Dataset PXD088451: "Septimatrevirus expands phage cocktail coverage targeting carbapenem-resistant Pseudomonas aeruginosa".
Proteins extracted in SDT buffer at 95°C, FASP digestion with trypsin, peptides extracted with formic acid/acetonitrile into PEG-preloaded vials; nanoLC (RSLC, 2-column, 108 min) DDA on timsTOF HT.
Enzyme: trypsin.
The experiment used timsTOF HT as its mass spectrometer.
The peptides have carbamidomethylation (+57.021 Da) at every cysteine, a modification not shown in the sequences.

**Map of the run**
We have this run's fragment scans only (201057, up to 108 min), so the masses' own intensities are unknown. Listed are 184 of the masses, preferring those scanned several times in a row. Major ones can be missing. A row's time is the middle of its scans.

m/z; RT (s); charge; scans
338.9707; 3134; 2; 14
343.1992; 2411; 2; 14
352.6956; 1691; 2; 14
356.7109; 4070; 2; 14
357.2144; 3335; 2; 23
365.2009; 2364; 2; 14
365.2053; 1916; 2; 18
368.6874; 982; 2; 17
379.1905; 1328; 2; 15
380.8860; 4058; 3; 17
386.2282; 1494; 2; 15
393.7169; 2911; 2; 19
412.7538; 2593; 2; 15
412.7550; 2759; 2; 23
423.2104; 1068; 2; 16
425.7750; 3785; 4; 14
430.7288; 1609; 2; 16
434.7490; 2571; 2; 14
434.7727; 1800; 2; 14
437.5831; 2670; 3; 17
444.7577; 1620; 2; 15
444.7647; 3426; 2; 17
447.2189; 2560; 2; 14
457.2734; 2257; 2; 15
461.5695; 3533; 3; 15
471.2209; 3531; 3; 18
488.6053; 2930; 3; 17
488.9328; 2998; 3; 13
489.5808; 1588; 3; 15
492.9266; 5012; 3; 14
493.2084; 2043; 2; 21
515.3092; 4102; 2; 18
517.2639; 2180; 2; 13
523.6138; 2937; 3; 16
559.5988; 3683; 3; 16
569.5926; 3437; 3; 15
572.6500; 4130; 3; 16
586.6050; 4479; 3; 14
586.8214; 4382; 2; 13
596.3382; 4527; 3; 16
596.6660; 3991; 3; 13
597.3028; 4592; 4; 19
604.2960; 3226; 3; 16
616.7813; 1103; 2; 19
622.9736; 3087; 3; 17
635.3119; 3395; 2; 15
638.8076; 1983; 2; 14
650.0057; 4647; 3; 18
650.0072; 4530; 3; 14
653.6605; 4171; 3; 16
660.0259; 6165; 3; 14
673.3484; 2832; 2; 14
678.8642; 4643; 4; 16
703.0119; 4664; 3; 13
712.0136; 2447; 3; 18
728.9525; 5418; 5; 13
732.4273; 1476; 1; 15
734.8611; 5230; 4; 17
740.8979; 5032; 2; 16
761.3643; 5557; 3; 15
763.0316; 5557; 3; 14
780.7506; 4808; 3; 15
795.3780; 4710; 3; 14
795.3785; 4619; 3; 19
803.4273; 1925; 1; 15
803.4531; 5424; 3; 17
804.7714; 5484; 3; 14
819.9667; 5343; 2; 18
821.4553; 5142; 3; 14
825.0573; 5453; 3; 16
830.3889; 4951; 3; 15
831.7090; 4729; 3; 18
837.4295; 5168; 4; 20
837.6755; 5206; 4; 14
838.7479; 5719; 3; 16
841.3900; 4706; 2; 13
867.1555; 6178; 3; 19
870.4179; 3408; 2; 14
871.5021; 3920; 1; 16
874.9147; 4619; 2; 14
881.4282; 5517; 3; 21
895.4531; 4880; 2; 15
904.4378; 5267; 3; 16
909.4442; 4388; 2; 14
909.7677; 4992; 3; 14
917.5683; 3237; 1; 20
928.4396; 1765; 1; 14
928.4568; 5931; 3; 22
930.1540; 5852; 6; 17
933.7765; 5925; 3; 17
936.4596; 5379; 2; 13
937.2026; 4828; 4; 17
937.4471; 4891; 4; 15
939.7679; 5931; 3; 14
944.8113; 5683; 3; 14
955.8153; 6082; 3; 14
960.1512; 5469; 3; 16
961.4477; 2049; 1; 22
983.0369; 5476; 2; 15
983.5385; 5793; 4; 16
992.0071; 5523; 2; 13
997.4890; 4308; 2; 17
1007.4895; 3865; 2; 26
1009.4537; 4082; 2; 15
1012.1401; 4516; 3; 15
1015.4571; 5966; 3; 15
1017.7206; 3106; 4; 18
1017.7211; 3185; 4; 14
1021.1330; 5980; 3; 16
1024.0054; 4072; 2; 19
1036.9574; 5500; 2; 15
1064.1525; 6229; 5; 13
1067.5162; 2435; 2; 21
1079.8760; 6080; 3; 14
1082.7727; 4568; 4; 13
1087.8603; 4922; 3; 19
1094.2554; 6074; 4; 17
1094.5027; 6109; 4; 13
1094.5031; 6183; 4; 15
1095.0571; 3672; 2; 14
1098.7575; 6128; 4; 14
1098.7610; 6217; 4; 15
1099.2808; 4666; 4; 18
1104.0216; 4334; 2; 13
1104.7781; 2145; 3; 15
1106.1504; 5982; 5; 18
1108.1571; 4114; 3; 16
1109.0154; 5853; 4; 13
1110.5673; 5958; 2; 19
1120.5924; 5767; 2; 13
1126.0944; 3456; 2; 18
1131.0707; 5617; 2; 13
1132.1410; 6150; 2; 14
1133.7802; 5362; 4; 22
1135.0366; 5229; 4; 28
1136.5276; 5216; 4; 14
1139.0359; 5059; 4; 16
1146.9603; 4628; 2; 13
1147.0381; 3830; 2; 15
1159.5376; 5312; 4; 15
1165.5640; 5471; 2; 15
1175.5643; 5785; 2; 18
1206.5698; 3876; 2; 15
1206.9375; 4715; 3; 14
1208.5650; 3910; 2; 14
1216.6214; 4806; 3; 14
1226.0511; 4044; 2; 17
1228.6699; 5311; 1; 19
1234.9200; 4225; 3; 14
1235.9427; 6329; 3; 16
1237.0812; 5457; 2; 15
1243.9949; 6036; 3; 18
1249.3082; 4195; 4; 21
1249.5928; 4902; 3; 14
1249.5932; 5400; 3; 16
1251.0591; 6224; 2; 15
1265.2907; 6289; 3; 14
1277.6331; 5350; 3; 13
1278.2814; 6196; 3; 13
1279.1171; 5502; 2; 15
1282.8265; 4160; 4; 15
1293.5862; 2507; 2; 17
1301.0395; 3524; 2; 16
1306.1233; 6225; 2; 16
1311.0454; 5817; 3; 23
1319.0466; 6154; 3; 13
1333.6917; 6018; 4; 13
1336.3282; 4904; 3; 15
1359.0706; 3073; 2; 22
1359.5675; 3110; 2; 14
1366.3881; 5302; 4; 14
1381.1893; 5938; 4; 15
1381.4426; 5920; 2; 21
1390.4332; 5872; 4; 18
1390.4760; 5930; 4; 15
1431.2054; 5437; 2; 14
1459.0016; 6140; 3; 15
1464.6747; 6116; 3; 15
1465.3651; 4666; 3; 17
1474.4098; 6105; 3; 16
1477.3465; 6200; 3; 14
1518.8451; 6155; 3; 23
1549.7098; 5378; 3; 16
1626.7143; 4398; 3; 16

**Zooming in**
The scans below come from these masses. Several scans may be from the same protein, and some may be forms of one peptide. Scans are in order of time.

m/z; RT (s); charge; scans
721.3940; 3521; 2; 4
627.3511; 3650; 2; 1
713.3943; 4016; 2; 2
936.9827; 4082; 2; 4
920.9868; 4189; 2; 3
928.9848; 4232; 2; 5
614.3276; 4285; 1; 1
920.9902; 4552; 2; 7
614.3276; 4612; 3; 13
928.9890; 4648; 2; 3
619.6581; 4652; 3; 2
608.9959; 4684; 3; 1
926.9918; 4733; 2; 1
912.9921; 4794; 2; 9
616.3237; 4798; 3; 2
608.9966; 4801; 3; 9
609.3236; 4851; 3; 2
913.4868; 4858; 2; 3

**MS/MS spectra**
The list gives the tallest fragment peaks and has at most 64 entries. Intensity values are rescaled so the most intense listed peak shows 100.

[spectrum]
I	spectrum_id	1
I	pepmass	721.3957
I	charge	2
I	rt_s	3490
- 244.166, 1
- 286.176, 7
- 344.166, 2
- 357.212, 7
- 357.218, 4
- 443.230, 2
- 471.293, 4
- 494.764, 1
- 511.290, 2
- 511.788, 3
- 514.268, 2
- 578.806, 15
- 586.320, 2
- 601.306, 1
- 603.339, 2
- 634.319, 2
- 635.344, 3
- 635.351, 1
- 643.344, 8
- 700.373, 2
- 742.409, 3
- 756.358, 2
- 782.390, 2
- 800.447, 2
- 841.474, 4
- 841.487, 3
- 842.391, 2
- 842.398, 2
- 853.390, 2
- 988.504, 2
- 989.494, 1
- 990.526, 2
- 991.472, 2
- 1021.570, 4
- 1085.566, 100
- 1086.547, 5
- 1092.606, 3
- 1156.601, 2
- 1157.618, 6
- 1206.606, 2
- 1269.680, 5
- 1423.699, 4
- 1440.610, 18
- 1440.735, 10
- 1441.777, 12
Interpreted peaks:
244.166 y2
471.293 y4
586.320 y5
643.344 y6
742.409 y7
841.474 y8
988.504 y9
494.764 y9^2+
1085.566 y10
1156.601 y11
578.806 y11^2+
1269.680 y12
635.344 y12^2+
286.176 b3
357.212 b4
601.306 b6
700.373 b7
1021.570 y10-CH4SO
1092.606 y11-CH4SO
1441.777 precursor
344.166 internal-PM[Oxidation]V
443.230 internal-PM[Oxidation]VV
Candidate: TAIAPM[Oxidation]VVGDNLPK
Confidence: confident, 99%
Other possibilities: none close

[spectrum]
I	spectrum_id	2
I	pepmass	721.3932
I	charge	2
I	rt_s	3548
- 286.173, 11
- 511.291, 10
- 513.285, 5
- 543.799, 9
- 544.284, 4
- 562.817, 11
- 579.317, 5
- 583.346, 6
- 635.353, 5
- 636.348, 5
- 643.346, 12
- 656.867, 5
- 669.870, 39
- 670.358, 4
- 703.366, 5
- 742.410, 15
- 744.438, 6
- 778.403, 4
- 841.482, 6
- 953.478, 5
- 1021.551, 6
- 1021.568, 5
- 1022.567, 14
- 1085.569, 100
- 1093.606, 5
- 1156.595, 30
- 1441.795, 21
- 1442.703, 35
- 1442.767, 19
Same precursor as scan 1. The peaks in common include scan 1's b3, y6, y7, y8, y10, y11 and y12^2+.
Interpreted peaks:
643.346 y6
742.410 y7
841.482 y8
1085.569 y10
1156.595 y11
635.353 y12^2+
286.173 b3
1021.568 y10-CH4SO
953.478 b10-H2O
Candidate: TAIAPM[Oxidation]VVGDNLPK
Confidence: probable, 85%
Other possibilities: none close

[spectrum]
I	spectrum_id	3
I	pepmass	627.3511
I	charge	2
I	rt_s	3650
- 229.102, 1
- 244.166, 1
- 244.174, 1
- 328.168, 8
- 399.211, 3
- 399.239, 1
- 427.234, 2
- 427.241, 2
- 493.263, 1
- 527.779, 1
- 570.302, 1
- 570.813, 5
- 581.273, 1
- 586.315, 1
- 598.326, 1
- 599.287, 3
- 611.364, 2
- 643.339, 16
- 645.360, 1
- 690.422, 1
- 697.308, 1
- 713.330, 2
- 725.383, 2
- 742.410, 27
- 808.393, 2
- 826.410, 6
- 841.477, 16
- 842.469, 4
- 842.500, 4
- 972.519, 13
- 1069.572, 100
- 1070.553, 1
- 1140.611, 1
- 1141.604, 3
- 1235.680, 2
Against scan 2, this peptide measures about 188.08 Da lighter. Recurring here: that scan's y6, y7 and y8.
Interpreted peaks:
244.166 y2
586.315 y5
643.339 y6
742.410 y7
841.477 y8
972.519 y9
1069.572 y10
1140.611 y11
570.813 y11^2+
611.364 b6
725.383 y7-NH3
229.102 internal-PM
328.168 internal-PMV
599.287 internal-PMVVGD
Candidate: IAPMVVGDNLPK
Confidence: confident, 99%
Other possibilities: none close

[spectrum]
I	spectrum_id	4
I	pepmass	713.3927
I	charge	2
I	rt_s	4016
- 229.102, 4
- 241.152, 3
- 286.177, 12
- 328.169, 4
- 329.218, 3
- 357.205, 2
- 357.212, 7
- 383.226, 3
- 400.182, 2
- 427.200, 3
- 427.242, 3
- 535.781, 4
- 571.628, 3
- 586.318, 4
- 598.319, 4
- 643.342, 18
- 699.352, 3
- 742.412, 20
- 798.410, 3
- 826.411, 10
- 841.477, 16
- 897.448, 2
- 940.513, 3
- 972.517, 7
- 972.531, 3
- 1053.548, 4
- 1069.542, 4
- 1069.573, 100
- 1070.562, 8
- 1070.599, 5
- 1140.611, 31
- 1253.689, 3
Against scan 2, the neutral mass is about 16.00 Da lighter. Shared peaks include scan 2's b3, y6, y7 and y8. Moved by the same mass: scan 2's y10 to 1069.573, y11 to 1140.611.
Interpreted peaks:
586.318 y5
643.342 y6
742.412 y7
841.477 y8
972.517 y9
1069.573 y10
1140.611 y11
1253.689 y12
286.177 b3
357.212 b4
1069.542 b11
329.218 a4
229.102 internal-PM
328.169 internal-PMV
400.182 internal-GDNL
Candidate: TAIAPMVVGDNLPK
Confidence: confident, 99%
Other possibilities: none close

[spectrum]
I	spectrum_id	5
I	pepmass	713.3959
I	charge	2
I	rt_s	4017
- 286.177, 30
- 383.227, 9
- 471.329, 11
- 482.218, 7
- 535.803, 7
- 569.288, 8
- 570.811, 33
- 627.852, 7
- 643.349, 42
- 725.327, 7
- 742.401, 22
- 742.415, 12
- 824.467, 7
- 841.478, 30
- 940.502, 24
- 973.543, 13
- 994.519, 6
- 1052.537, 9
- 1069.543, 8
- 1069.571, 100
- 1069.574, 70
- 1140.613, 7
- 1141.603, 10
The same precursor as scan 4 and at about the same time. Shared peaks include scan 4's b3, b11, y6, y7, y8, y10 and y11.
Interpreted peaks:
643.349 y6
742.415 y7
841.478 y8
1069.571 y10
1140.613 y11
570.811 y11^2+
286.177 b3
1069.543 b11
569.288 y5-NH3
824.467 y8-NH3
1052.537 y10-NH3
Candidate: TAIAPMVVGDNLPK
Confidence: probable, 90%
Other possibilities: none close

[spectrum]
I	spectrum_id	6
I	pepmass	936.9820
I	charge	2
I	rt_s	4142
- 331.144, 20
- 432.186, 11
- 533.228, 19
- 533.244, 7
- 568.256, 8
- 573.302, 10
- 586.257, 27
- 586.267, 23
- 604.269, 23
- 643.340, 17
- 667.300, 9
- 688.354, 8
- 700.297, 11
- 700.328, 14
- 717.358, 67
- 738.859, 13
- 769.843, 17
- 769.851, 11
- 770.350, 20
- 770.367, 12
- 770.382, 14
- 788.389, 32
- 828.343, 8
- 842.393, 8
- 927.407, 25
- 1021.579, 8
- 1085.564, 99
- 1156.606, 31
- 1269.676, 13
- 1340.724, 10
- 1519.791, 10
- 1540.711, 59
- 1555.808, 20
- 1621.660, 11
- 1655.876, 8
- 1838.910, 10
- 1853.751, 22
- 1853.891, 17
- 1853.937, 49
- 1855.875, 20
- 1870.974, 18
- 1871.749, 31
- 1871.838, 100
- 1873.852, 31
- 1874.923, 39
Interpreted peaks:
643.340 y6
1085.564 y10
1156.606 y11
1269.676 y12
1340.724 y13
1555.808 y15
432.186 b3
533.228 b4
604.269 b5
717.358 b6
788.389 b7
586.267 b5-H2O
700.328 b6-NH3
770.382 b7-H2O
Candidate: W[Dioxidation]VNTAIAPM[Oxidation]VVGDNLPK
Confidence: possible, 40%
Other possibilities: none close

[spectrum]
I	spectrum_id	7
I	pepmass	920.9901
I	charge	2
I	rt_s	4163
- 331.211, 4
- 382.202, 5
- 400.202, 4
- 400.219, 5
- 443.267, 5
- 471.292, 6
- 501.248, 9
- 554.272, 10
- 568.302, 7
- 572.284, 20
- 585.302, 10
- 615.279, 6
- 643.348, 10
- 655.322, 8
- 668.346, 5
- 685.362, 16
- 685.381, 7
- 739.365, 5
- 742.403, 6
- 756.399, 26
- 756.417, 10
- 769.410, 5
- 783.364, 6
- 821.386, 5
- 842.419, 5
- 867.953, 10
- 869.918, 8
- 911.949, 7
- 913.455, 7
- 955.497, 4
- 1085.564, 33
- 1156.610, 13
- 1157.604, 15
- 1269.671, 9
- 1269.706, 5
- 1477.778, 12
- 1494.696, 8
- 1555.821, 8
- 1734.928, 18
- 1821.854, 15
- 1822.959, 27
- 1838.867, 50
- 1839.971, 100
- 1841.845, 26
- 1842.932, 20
Relative to scan 1, the neutral mass is about 399.19 Da heavier. Shared peaks include scan 1's y4, y6, y7, y10, y11 and y12. Shifted by that mass: that scan's b3 to 685.362 (b6 here), b4 to 756.399 (b7 here).
Interpreted peaks:
471.292 y4
643.348 y6
742.403 y7
1085.564 y10
1156.610 y11
1269.671 y12
1555.821 y15
400.202 b3
501.248 b4
572.284 b5
685.362 b6
756.399 b7
568.302 y5-H2O
769.410 y15-H2O^2+
554.272 b5-H2O
668.346 b6-NH3
739.365 b7-NH3
400.219 internal-NTAI
615.279 internal-PM[Oxidation]VVGD
1157.604 y11 M+1
Candidate: WVNTAIAPM[Oxidation]VVGDNLPK
Confidence: confident, 99%
Other possibilities: none close

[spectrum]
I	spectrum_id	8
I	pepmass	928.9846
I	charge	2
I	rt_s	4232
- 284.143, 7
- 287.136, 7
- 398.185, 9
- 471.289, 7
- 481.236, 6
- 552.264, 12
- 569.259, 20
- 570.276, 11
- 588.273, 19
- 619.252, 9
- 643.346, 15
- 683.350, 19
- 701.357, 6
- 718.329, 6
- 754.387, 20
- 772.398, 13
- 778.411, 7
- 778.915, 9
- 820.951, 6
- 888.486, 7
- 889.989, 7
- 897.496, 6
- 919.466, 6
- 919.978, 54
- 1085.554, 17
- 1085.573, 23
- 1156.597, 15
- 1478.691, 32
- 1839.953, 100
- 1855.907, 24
Interpreted peaks:
471.289 y4
643.346 y6
1085.573 y10
1156.597 y11
778.411 y15^2+
588.273 b5
701.357 b6
772.398 b7
284.143 b2-H2O
398.185 b3-H2O
570.276 b5-H2O
683.350 b6-H2O
754.387 b7-H2O
919.978 precursor-H2O^2+
287.136 internal-NTA
778.915 y15^2+ M+1
Candidate: W[Oxidation]VNTAIAPM[Oxidation]VVGDNLPK
Confidence: unlikely, 35%
Other possibilities: none close

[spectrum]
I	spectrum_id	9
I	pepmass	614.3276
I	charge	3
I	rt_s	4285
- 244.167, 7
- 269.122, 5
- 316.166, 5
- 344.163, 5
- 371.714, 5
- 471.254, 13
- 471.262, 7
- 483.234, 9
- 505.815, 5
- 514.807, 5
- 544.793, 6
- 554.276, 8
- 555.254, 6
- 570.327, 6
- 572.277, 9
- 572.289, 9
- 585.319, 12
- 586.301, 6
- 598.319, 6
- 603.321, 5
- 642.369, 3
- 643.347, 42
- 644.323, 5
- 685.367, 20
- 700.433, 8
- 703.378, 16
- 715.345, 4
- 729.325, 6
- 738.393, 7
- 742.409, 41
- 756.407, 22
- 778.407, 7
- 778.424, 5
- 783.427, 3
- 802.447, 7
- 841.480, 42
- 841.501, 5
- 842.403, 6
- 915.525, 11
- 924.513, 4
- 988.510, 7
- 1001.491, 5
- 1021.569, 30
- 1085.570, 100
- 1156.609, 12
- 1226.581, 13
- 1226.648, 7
Same neutral mass as scan 7, in a different charge state, but 2 min later. The peaks in common include that scan's b5, b6, b7, y6, y7, y10 and y11.
Interpreted peaks:
244.167 y2
643.347 y6
742.409 y7
371.714 y7^2+
841.480 y8
988.510 y9
1085.570 y10
1156.609 y11
778.407 y15^2+
572.277 b5
685.367 b6
756.407 b7
924.513 y9-CH4SO
1021.569 y10-CH4SO
483.234 b4-H2O
554.276 b5-H2O
555.254 b5-NH3
738.393 b7-H2O
344.163 internal-PM[Oxidation]V
Candidate: WVNTAIAPM[Oxidation]VVGDNLPK
Confidence: confident, 99%
Other possibilities: none close

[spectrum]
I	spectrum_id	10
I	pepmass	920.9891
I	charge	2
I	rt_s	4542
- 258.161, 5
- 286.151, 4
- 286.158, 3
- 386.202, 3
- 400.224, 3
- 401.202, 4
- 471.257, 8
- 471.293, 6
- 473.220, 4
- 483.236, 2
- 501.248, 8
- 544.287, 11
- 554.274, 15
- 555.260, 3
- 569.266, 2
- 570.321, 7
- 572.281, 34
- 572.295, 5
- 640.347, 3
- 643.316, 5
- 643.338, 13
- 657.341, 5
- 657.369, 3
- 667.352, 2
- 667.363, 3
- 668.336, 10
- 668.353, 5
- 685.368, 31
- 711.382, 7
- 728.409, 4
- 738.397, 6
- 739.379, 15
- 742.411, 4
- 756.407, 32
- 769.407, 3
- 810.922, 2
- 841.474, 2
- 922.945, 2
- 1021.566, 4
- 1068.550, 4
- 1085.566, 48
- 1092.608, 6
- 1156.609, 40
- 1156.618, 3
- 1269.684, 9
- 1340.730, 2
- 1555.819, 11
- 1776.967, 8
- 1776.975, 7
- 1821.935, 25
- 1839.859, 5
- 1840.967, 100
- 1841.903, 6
The same precursor as scan 7, but 6 min later. Recurring here: scan 7's b7, y4, y6, y7, y10, y11, y12 and y15.
Interpreted peaks:
471.293 y4
643.338 y6
742.411 y7
841.474 y8
1085.566 y10
1156.609 y11
1269.684 y12
1340.730 y13
1555.819 y15
286.158 b2
501.248 b4
572.281 b5
685.368 b6
756.407 b7
1021.566 y10-CH4SO
1068.550 y10-NH3
1092.608 y11-CH4SO
769.407 y15-H2O^2+
483.236 b4-H2O
554.274 b5-H2O
555.260 b5-NH3
667.352 b6-H2O
668.336 b6-NH3
738.397 b7-H2O
739.379 b7-NH3
258.161 a2
544.287 a5
657.369 a6
728.409 a7
1840.967 precursor
386.202 internal-VNTA
Candidate: WVNTAIAPM[Oxidation]VVGDNLPK
Confidence: confident, 99%
Other possibilities: none close

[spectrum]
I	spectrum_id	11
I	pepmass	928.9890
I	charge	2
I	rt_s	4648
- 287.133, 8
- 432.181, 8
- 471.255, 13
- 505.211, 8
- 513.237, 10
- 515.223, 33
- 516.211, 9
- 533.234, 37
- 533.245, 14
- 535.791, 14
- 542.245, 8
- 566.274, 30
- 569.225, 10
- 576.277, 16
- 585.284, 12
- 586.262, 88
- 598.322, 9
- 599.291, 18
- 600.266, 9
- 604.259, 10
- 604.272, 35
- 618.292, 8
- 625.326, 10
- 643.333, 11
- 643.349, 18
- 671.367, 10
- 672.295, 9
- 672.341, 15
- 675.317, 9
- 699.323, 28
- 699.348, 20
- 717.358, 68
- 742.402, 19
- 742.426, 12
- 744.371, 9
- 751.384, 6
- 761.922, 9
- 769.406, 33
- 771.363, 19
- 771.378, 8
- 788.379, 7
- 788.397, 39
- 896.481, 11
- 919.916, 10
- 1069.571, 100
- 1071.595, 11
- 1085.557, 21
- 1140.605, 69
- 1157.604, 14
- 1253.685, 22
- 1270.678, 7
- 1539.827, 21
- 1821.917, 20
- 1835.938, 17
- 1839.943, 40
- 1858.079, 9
Relative to scan 5, this peptide measures about 431.19 Da heavier. The peaks in common include scan 5's y7, y10 and y11. Shifted by that mass: scan 5's b3 to 717.358 (b6 here).
Interpreted peaks:
643.333 y6
742.402 y7
1069.571 y10
1140.605 y11
1253.685 y12
1539.827 y15
432.181 b3
533.234 b4
604.272 b5
717.358 b6
788.397 b7
625.326 y6-H2O
515.223 b4-H2O
516.211 b4-NH3
586.262 b5-H2O
699.348 b6-H2O
771.363 b7-NH3
576.277 a5
287.133 internal-NTA
Candidate: W[Dioxidation]VNTAIAPMVVGDNLPK
Confidence: probable, 85%
Other possibilities: none close

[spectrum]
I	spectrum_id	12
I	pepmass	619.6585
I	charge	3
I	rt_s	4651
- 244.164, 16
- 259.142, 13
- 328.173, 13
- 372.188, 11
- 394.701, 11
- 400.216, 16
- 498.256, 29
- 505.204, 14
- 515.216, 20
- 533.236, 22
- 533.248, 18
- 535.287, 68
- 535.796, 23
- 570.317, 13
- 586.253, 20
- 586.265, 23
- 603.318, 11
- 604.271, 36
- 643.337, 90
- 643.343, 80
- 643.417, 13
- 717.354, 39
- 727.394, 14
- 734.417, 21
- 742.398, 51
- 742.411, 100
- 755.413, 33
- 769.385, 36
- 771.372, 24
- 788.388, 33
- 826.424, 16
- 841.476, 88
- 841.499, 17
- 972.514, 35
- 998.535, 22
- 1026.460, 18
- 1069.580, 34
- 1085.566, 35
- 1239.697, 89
Same neutral mass as scan 11, at another charge and at about the same time. The peaks in common include that scan's b4, b5, b6, b7, y6, y7 and y10.
Interpreted peaks:
244.164 y2
643.343 y6
742.411 y7
841.476 y8
972.514 y9
1069.580 y10
535.287 y10^2+
533.236 b4
604.271 b5
717.354 b6
788.388 b7
515.216 b4-H2O
586.265 b5-H2O
771.372 b7-NH3
400.216 internal-NTAI
Candidate: W[Dioxidation]VNTAIAPMVVGDNLPK
Confidence: probable, 85%
Other possibilities: none close

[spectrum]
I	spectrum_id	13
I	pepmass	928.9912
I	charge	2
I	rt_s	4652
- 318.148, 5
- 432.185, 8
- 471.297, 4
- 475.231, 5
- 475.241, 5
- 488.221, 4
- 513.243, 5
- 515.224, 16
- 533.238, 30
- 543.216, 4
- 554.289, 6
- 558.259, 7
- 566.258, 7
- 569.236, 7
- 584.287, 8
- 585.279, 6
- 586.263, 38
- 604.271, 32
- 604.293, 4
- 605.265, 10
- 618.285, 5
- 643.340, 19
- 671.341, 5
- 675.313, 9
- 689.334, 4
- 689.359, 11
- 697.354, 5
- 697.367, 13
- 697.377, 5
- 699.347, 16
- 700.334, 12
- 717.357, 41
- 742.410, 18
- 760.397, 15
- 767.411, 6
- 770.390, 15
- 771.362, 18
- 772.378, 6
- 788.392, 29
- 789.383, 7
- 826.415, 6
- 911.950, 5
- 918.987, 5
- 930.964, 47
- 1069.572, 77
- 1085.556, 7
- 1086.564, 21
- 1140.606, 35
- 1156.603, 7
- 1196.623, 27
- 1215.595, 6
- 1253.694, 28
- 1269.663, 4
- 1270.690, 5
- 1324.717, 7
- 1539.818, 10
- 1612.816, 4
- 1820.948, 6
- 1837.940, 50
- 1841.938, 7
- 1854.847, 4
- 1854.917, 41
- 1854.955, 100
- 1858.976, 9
Same precursor as scan 11 and at about the same time. The peaks in common include scan 11's b6, b7, y6, y7, y10, y11, y12 and y15.
Interpreted peaks:
471.297 y4
643.340 y6
742.410 y7
1069.572 y10
1140.606 y11
1253.694 y12
1324.717 y13
1539.818 y15
318.148 b2
432.185 b3
533.238 b4
604.271 b5
717.357 b6
788.392 b7
515.224 b4-H2O
586.263 b5-H2O
699.347 b6-H2O
700.334 b6-NH3
770.390 b7-H2O
771.362 b7-NH3
1196.623 b11-H2O
689.359 a6
760.397 a7
Candidate: W[Dioxidation]VNTAIAPMVVGDNLPK
Confidence: probable, 90%
Other possibilities: none close

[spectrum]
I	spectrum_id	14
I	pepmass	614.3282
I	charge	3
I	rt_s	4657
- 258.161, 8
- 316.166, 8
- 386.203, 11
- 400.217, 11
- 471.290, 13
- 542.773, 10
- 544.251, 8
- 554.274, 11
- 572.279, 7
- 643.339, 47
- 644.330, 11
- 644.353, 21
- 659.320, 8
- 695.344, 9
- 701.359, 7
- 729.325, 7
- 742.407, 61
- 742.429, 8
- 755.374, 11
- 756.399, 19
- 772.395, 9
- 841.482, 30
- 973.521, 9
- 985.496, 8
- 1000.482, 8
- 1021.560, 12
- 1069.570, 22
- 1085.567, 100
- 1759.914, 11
The same neutral mass as scan 10, in a different charge state, but 2 min later. Recurring here: scan 10's b5, b7, y4, y6, y7, y8 and y10.
Interpreted peaks:
471.290 y4
643.339 y6
742.407 y7
841.482 y8
1085.567 y10
572.279 b5
756.399 b7
1000.482 b9
1021.560 y10-CH4SO
554.274 b5-H2O
258.161 a2
386.203 internal-VNTA
400.217 internal-NTAI
Candidate: WVNTAIAPM[Oxidation]VVGDNLPK
Confidence: probable, 90%
Other possibilities: none close

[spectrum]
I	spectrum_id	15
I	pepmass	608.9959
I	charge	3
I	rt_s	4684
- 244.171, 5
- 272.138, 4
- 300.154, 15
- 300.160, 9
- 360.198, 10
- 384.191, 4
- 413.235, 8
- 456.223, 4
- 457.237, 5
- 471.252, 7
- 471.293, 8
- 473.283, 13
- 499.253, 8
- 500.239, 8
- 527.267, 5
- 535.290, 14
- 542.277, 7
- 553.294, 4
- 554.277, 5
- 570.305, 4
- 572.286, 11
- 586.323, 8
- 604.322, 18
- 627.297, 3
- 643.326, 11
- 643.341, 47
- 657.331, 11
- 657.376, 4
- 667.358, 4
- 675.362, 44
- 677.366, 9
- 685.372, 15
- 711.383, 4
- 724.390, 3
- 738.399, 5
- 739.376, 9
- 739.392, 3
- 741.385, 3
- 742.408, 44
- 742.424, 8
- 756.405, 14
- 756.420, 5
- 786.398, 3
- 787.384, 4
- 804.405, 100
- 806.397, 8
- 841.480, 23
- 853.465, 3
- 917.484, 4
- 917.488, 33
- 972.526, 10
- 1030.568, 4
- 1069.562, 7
Relative to scan 9, the neutral mass is about 16.00 Da lighter. Recurring here: scan 9's b5, b6, b7, y6, y7 and y8. Moved by the same mass: that scan's y9 to 972.526, y10 to 1069.562.
Interpreted peaks:
471.293 y4
586.323 y5
643.341 y6
742.408 y7
841.480 y8
972.526 y9
1069.562 y10
535.290 y10^2+
572.286 b5
685.372 b6
756.405 b7
853.465 b8
724.390 y7-H2O
554.277 b5-H2O
667.358 b6-H2O
738.399 b7-H2O
739.376 b7-NH3
657.376 a6
Candidate: WVNTAIAPMVVGDNLPK
Confidence: confident, 99%
Other possibilities: none close
Another precursor seems to contribute: DALIEAMLANR (2+), giving b3 300.154, y3 360.198, y4 473.283, y5 604.322, y6 675.362, y7 804.405, y8 917.488, y9 1030.568

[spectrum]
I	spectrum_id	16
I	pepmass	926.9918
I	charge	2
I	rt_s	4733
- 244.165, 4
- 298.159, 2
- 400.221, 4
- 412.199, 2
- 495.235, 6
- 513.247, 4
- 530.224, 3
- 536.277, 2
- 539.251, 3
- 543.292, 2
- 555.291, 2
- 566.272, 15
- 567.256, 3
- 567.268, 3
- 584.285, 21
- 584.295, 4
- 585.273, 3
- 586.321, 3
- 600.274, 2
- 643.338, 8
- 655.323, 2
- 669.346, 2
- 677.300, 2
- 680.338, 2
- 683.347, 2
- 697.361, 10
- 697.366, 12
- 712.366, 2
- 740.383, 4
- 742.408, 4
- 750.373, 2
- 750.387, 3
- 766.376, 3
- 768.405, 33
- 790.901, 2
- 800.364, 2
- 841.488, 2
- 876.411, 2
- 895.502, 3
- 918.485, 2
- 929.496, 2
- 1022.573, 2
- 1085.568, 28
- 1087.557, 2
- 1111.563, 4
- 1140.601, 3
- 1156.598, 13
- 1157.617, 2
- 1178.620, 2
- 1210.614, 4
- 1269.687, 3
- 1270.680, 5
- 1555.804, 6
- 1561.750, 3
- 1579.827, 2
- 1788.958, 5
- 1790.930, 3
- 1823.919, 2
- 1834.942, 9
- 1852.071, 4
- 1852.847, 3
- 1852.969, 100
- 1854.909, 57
Interpreted peaks:
244.165 y2
586.321 y5
643.338 y6
742.408 y7
841.488 y8
1140.601 y11
600.274 b5
1111.563 b10
1210.614 b11
766.376 b7-H2O
918.485 precursor-NH3^2+
1852.969 precursor
Candidate: [Formyl]-WVNTAIAPMVVGDNLPK
Confidence: possible, 40%
Other possibilities: none close

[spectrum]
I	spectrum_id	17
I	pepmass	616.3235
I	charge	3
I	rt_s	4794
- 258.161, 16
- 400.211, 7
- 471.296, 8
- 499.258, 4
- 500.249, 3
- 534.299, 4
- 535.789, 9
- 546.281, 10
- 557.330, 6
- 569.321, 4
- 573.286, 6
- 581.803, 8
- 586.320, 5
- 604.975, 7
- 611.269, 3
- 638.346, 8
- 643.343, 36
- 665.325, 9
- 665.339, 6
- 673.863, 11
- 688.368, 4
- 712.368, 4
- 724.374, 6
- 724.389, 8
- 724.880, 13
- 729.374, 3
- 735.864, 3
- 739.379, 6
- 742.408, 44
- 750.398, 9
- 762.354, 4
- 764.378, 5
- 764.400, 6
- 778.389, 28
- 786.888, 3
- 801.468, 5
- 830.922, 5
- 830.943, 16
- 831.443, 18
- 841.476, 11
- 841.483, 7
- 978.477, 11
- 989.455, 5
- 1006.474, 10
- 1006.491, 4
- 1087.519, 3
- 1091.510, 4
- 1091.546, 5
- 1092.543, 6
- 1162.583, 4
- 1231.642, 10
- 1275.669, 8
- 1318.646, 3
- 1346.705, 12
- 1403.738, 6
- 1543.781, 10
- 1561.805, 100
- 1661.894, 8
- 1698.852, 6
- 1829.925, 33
Interpreted peaks: none
Candidate: unassigned

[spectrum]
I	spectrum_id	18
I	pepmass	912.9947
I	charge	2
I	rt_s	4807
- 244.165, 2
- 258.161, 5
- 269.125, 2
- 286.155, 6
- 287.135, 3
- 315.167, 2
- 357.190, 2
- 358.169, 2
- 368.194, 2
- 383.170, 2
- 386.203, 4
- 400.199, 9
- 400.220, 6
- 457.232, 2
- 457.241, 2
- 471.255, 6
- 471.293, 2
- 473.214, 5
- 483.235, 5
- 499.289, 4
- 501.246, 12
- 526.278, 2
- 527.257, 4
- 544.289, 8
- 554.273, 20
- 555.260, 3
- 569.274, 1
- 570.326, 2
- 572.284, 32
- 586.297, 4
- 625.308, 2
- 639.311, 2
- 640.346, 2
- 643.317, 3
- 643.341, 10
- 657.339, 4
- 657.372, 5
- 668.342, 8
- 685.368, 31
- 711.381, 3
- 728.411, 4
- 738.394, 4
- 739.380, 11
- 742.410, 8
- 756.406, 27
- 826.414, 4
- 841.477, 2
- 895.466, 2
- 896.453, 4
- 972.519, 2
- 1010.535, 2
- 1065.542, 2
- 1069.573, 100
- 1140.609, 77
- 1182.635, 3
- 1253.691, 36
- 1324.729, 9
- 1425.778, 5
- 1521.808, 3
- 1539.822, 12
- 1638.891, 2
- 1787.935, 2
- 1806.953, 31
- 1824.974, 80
Same neutral mass as scan 15, at another charge, but 2 min later. The peaks in common include scan 15's b6, b7, y4, y6, y7, y8, y9 and y10.
Interpreted peaks:
244.165 y2
471.293 y4
643.341 y6
742.410 y7
841.477 y8
972.519 y9
1069.573 y10
1140.609 y11
1253.691 y12
1324.729 y13
1425.778 y14
1539.822 y15
1638.891 y16
286.155 b2
400.199 b3
501.246 b4
572.284 b5
685.368 b6
756.406 b7
1182.635 b11
1521.808 y15-H2O
383.170 b3-NH3
483.235 b4-H2O
554.273 b5-H2O
555.260 b5-NH3
668.342 b6-NH3
738.394 b7-H2O
739.380 b7-NH3
258.161 a2
544.289 a5
657.372 a6
728.411 a7
1824.974 precursor
269.125 internal-NTA-H2O
287.135 internal-NTA
315.167 internal-VNT
386.203 internal-VNTA
400.220 internal-NTAI
Candidate: WVNTAIAPMVVGDNLPK
Confidence: confident, 99%
Other possibilities: none close

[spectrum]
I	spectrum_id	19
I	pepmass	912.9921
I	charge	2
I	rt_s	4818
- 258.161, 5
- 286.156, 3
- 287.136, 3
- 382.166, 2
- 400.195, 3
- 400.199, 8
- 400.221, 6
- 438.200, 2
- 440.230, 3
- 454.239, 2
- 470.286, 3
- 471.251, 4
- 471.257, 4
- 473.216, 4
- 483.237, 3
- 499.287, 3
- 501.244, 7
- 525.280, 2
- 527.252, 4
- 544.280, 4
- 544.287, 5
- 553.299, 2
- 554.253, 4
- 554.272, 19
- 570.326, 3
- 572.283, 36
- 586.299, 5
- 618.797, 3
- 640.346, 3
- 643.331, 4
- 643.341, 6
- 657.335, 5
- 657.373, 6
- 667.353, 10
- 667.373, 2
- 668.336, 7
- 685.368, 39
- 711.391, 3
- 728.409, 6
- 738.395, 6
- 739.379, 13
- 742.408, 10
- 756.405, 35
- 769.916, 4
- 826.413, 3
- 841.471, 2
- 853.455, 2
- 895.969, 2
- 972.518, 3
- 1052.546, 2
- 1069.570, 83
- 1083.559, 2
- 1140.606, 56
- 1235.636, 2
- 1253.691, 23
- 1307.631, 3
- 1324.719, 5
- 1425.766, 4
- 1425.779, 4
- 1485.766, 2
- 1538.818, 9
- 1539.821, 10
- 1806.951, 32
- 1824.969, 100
Same neutral mass as scan 15, at another charge, but 2 min later. The peaks in common include that scan's b6, b7, b8, y6, y7, y8, y9 and y10.
Interpreted peaks:
643.341 y6
742.408 y7
841.471 y8
972.518 y9
1069.570 y10
1140.606 y11
1253.691 y12
1324.719 y13
1425.779 y14
1539.821 y15
286.156 b2
400.199 b3
501.244 b4
572.283 b5
685.368 b6
756.405 b7
853.455 b8
1083.559 b10
1052.546 y10-NH3
483.237 b4-H2O
554.272 b5-H2O
667.353 b6-H2O
668.336 b6-NH3
738.395 b7-H2O
739.379 b7-NH3
258.161 a2
544.287 a5
657.373 a6
728.409 a7
1824.969 precursor
287.136 internal-NTA
400.221 internal-NTAI
Candidate: WVNTAIAPMVVGDNLPK
Confidence: confident, 99%
Other possibilities: none close

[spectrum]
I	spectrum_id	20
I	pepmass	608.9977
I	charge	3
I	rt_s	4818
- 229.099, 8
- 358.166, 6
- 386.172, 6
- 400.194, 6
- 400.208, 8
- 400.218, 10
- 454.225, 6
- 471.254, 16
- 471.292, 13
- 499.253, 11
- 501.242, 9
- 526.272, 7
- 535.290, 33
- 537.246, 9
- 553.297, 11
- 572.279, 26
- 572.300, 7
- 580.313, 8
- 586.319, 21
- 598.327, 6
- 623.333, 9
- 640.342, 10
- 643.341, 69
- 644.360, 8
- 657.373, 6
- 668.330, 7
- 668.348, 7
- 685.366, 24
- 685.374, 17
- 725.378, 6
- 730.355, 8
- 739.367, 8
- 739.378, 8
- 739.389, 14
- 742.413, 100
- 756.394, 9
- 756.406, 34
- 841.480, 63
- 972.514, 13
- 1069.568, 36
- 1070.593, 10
Same neutral mass as scan 19, in a different charge state and at about the same time. Recurring here: that scan's b5, b6, b7, y6, y7, y8, y9 and y10.
Interpreted peaks:
471.292 y4
586.319 y5
643.341 y6
742.413 y7
841.480 y8
972.514 y9
1069.568 y10
535.290 y10^2+
400.194 b3
501.242 b4
572.279 b5
685.366 b6
756.406 b7
725.378 y7-NH3
668.348 b6-NH3
739.378 b7-NH3
657.373 a6
229.099 internal-PM
400.218 internal-NTAI
Candidate: WVNTAIAPMVVGDNLPK
Confidence: confident, 99%
Other possibilities: none close

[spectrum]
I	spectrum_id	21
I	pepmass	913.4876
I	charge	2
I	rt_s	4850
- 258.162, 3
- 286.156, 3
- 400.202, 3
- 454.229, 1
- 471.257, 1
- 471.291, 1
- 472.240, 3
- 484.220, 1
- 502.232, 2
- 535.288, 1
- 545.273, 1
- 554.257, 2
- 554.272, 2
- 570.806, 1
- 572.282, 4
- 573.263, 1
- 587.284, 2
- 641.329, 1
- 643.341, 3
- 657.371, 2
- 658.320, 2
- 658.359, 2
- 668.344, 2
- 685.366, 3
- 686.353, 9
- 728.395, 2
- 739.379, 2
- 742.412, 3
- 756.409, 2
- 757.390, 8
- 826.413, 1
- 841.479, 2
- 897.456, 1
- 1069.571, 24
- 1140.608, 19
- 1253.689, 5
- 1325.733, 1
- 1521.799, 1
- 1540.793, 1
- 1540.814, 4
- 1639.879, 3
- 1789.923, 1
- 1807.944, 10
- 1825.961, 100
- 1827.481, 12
Compared with scan 18, the neutral mass is about 0.99 Da heavier. The peaks in common include scan 18's b2, y4, y6, y7, y8, y10, y11 and y12. Moved by the same mass: that scan's b4 to 502.232, b5 to 573.263, b6 to 686.353, b7 to 757.390, y15 to 1540.814.
Interpreted peaks:
471.291 y4
643.341 y6
742.412 y7
841.479 y8
1069.571 y10
535.288 y10^2+
1140.608 y11
570.806 y11^2+
1253.689 y12
1540.814 y15
1639.879 y16
286.156 b2
502.232 b4
573.263 b5
686.353 b6
757.390 b7
484.220 b4-H2O
668.344 b6-H2O
739.379 b7-H2O
258.162 a2
545.273 a5
658.359 a6
1825.961 precursor
Candidate: WVN[Deamidated]TAIAPMVVGDNLPK
Confidence: possible, 60%
Other possibilities: WVNTAIAPMVVGDNLPK selected as M+1 - unlikely, 30%
Either deamidation, or the instrument picked a heavier isotope.

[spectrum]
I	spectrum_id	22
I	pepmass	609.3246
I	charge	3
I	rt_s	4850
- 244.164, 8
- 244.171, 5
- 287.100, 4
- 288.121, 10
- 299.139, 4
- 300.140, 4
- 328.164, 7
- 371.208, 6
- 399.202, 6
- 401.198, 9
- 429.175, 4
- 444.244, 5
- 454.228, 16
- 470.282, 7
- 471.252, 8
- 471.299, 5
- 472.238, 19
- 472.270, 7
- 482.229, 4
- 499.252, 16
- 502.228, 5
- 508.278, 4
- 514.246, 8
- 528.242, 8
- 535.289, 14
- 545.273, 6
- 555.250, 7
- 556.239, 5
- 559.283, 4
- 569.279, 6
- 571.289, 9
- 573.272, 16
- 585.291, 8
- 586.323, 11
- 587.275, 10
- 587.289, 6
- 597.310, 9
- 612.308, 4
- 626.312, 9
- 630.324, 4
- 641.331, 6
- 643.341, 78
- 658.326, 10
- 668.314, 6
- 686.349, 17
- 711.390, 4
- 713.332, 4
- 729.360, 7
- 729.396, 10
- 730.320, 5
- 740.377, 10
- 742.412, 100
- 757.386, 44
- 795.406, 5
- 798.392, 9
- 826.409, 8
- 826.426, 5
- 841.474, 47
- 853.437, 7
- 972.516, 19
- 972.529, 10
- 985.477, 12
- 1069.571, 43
Compared with scan 18, this peptide measures about 0.98 Da heavier. The peaks in common include scan 18's y2, y4, y6, y7, y8, y9 and y10. Shifted by that mass: scan 18's b4 to 502.228, b5 to 573.272, b6 to 686.349, b7 to 757.386.
Interpreted peaks:
244.164 y2
471.299 y4
586.323 y5
643.341 y6
742.412 y7
841.474 y8
972.516 y9
1069.571 y10
535.289 y10^2+
502.228 b4
573.272 b5
686.349 b6
757.386 b7
985.477 b9
626.312 y6-NH3
555.250 b5-H2O
556.239 b5-NH3
545.273 a5
729.396 a7
287.100 internal-GDN
288.121 internal-N[Deamidated]TA
300.140 internal-APM
Candidate: WVN[Deamidated]TAIAPMVVGDNLPK
Confidence: probable, 95%
Other possibilities: none close

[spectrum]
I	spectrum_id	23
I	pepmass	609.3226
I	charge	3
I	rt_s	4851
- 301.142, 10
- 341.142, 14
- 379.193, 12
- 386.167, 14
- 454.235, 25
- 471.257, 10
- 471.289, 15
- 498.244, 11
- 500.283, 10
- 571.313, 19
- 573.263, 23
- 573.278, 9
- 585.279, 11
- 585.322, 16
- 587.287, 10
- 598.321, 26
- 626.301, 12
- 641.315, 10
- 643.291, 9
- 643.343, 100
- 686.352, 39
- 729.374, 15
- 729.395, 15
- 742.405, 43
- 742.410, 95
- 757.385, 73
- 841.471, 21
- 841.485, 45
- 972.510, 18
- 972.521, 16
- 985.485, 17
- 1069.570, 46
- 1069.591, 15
Same precursor as scan 22 and at about the same time. Shared peaks include that scan's b7, b9, y4, y6, y7, y8, y9 and y10.
Interpreted peaks:
471.289 y4
643.343 y6
742.410 y7
841.471 y8
972.521 y9
1069.570 y10
573.263 b5
686.352 b6
757.385 b7
985.485 b9
729.395 a7
386.167 internal-VGDN
Candidate: WVN[Deamidated]TAIAPMVVGDNLPK
Confidence: probable, 90%
Other possibilities: none close

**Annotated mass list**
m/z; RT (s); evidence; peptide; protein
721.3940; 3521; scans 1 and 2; TAIAPM[Oxidation]VVGDNLPK; Uncharacterized protein (A0A6M4B9K2)
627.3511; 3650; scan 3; IAPMVVGDNLPK; Uncharacterized protein (A0A6M4B9K2)
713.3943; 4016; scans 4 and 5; TAIAPMVVGDNLPK; Uncharacterized protein (A0A6M4B9K2)
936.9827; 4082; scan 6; W[Dioxidation]VNTAIAPM[Oxidation]VVGDNLPK (only a guess); Uncharacterized protein (A0A6M4B9K2), if the peptide is right
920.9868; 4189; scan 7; WVNTAIAPM[Oxidation]VVGDNLPK; Uncharacterized protein (A0A6M4B9K2)
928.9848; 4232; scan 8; W[Oxidation]VNTAIAPM[Oxidation]VVGDNLPK (only a guess); Uncharacterized protein (A0A6M4B9K2), if the peptide is right
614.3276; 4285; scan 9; WVNTAIAPM[Oxidation]VVGDNLPK; Uncharacterized protein (A0A6M4B9K2)
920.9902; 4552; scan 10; WVNTAIAPM[Oxidation]VVGDNLPK; Uncharacterized protein (A0A6M4B9K2)
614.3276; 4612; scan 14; WVNTAIAPM[Oxidation]VVGDNLPK; Uncharacterized protein (A0A6M4B9K2)
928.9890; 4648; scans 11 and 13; W[Dioxidation]VNTAIAPMVVGDNLPK; Uncharacterized protein (A0A6M4B9K2)
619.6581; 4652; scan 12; W[Dioxidation]VNTAIAPMVVGDNLPK; Uncharacterized protein (A0A6M4B9K2)
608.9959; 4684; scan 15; WVNTAIAPMVVGDNLPK; Uncharacterized protein (A0A6M4B9K2)
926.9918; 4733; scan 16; [Formyl]-WVNTAIAPMVVGDNLPK (only a guess); Uncharacterized protein (A0A6M4B9K2), if the peptide is right
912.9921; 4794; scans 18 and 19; WVNTAIAPMVVGDNLPK; Uncharacterized protein (A0A6M4B9K2)
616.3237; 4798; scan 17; unlabelled; -
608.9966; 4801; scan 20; WVNTAIAPMVVGDNLPK; Uncharacterized protein (A0A6M4B9K2)
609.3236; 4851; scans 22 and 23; WVN[Deamidated]TAIAPMVVGDNLPK; Uncharacterized protein (A0A6M4B9K2)
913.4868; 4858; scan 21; WVN[Deamidated]TAIAPMVVGDNLPK (uncertain); Uncharacterized protein (A0A6M4B9K2)

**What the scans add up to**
- Scans 1, 2, 3, 4, 5, 7, 9, 10, 11, 12, 13, 14, 15, 18, 19, 20, 21, 22 and 23: 3 peptides of Uncharacterized protein (A0A6M4B9K2, Pseudomonas phage Epa15). These scans cover residues 57-73 of its 475 residues. Scans 6, 8 and 16 may belong here too.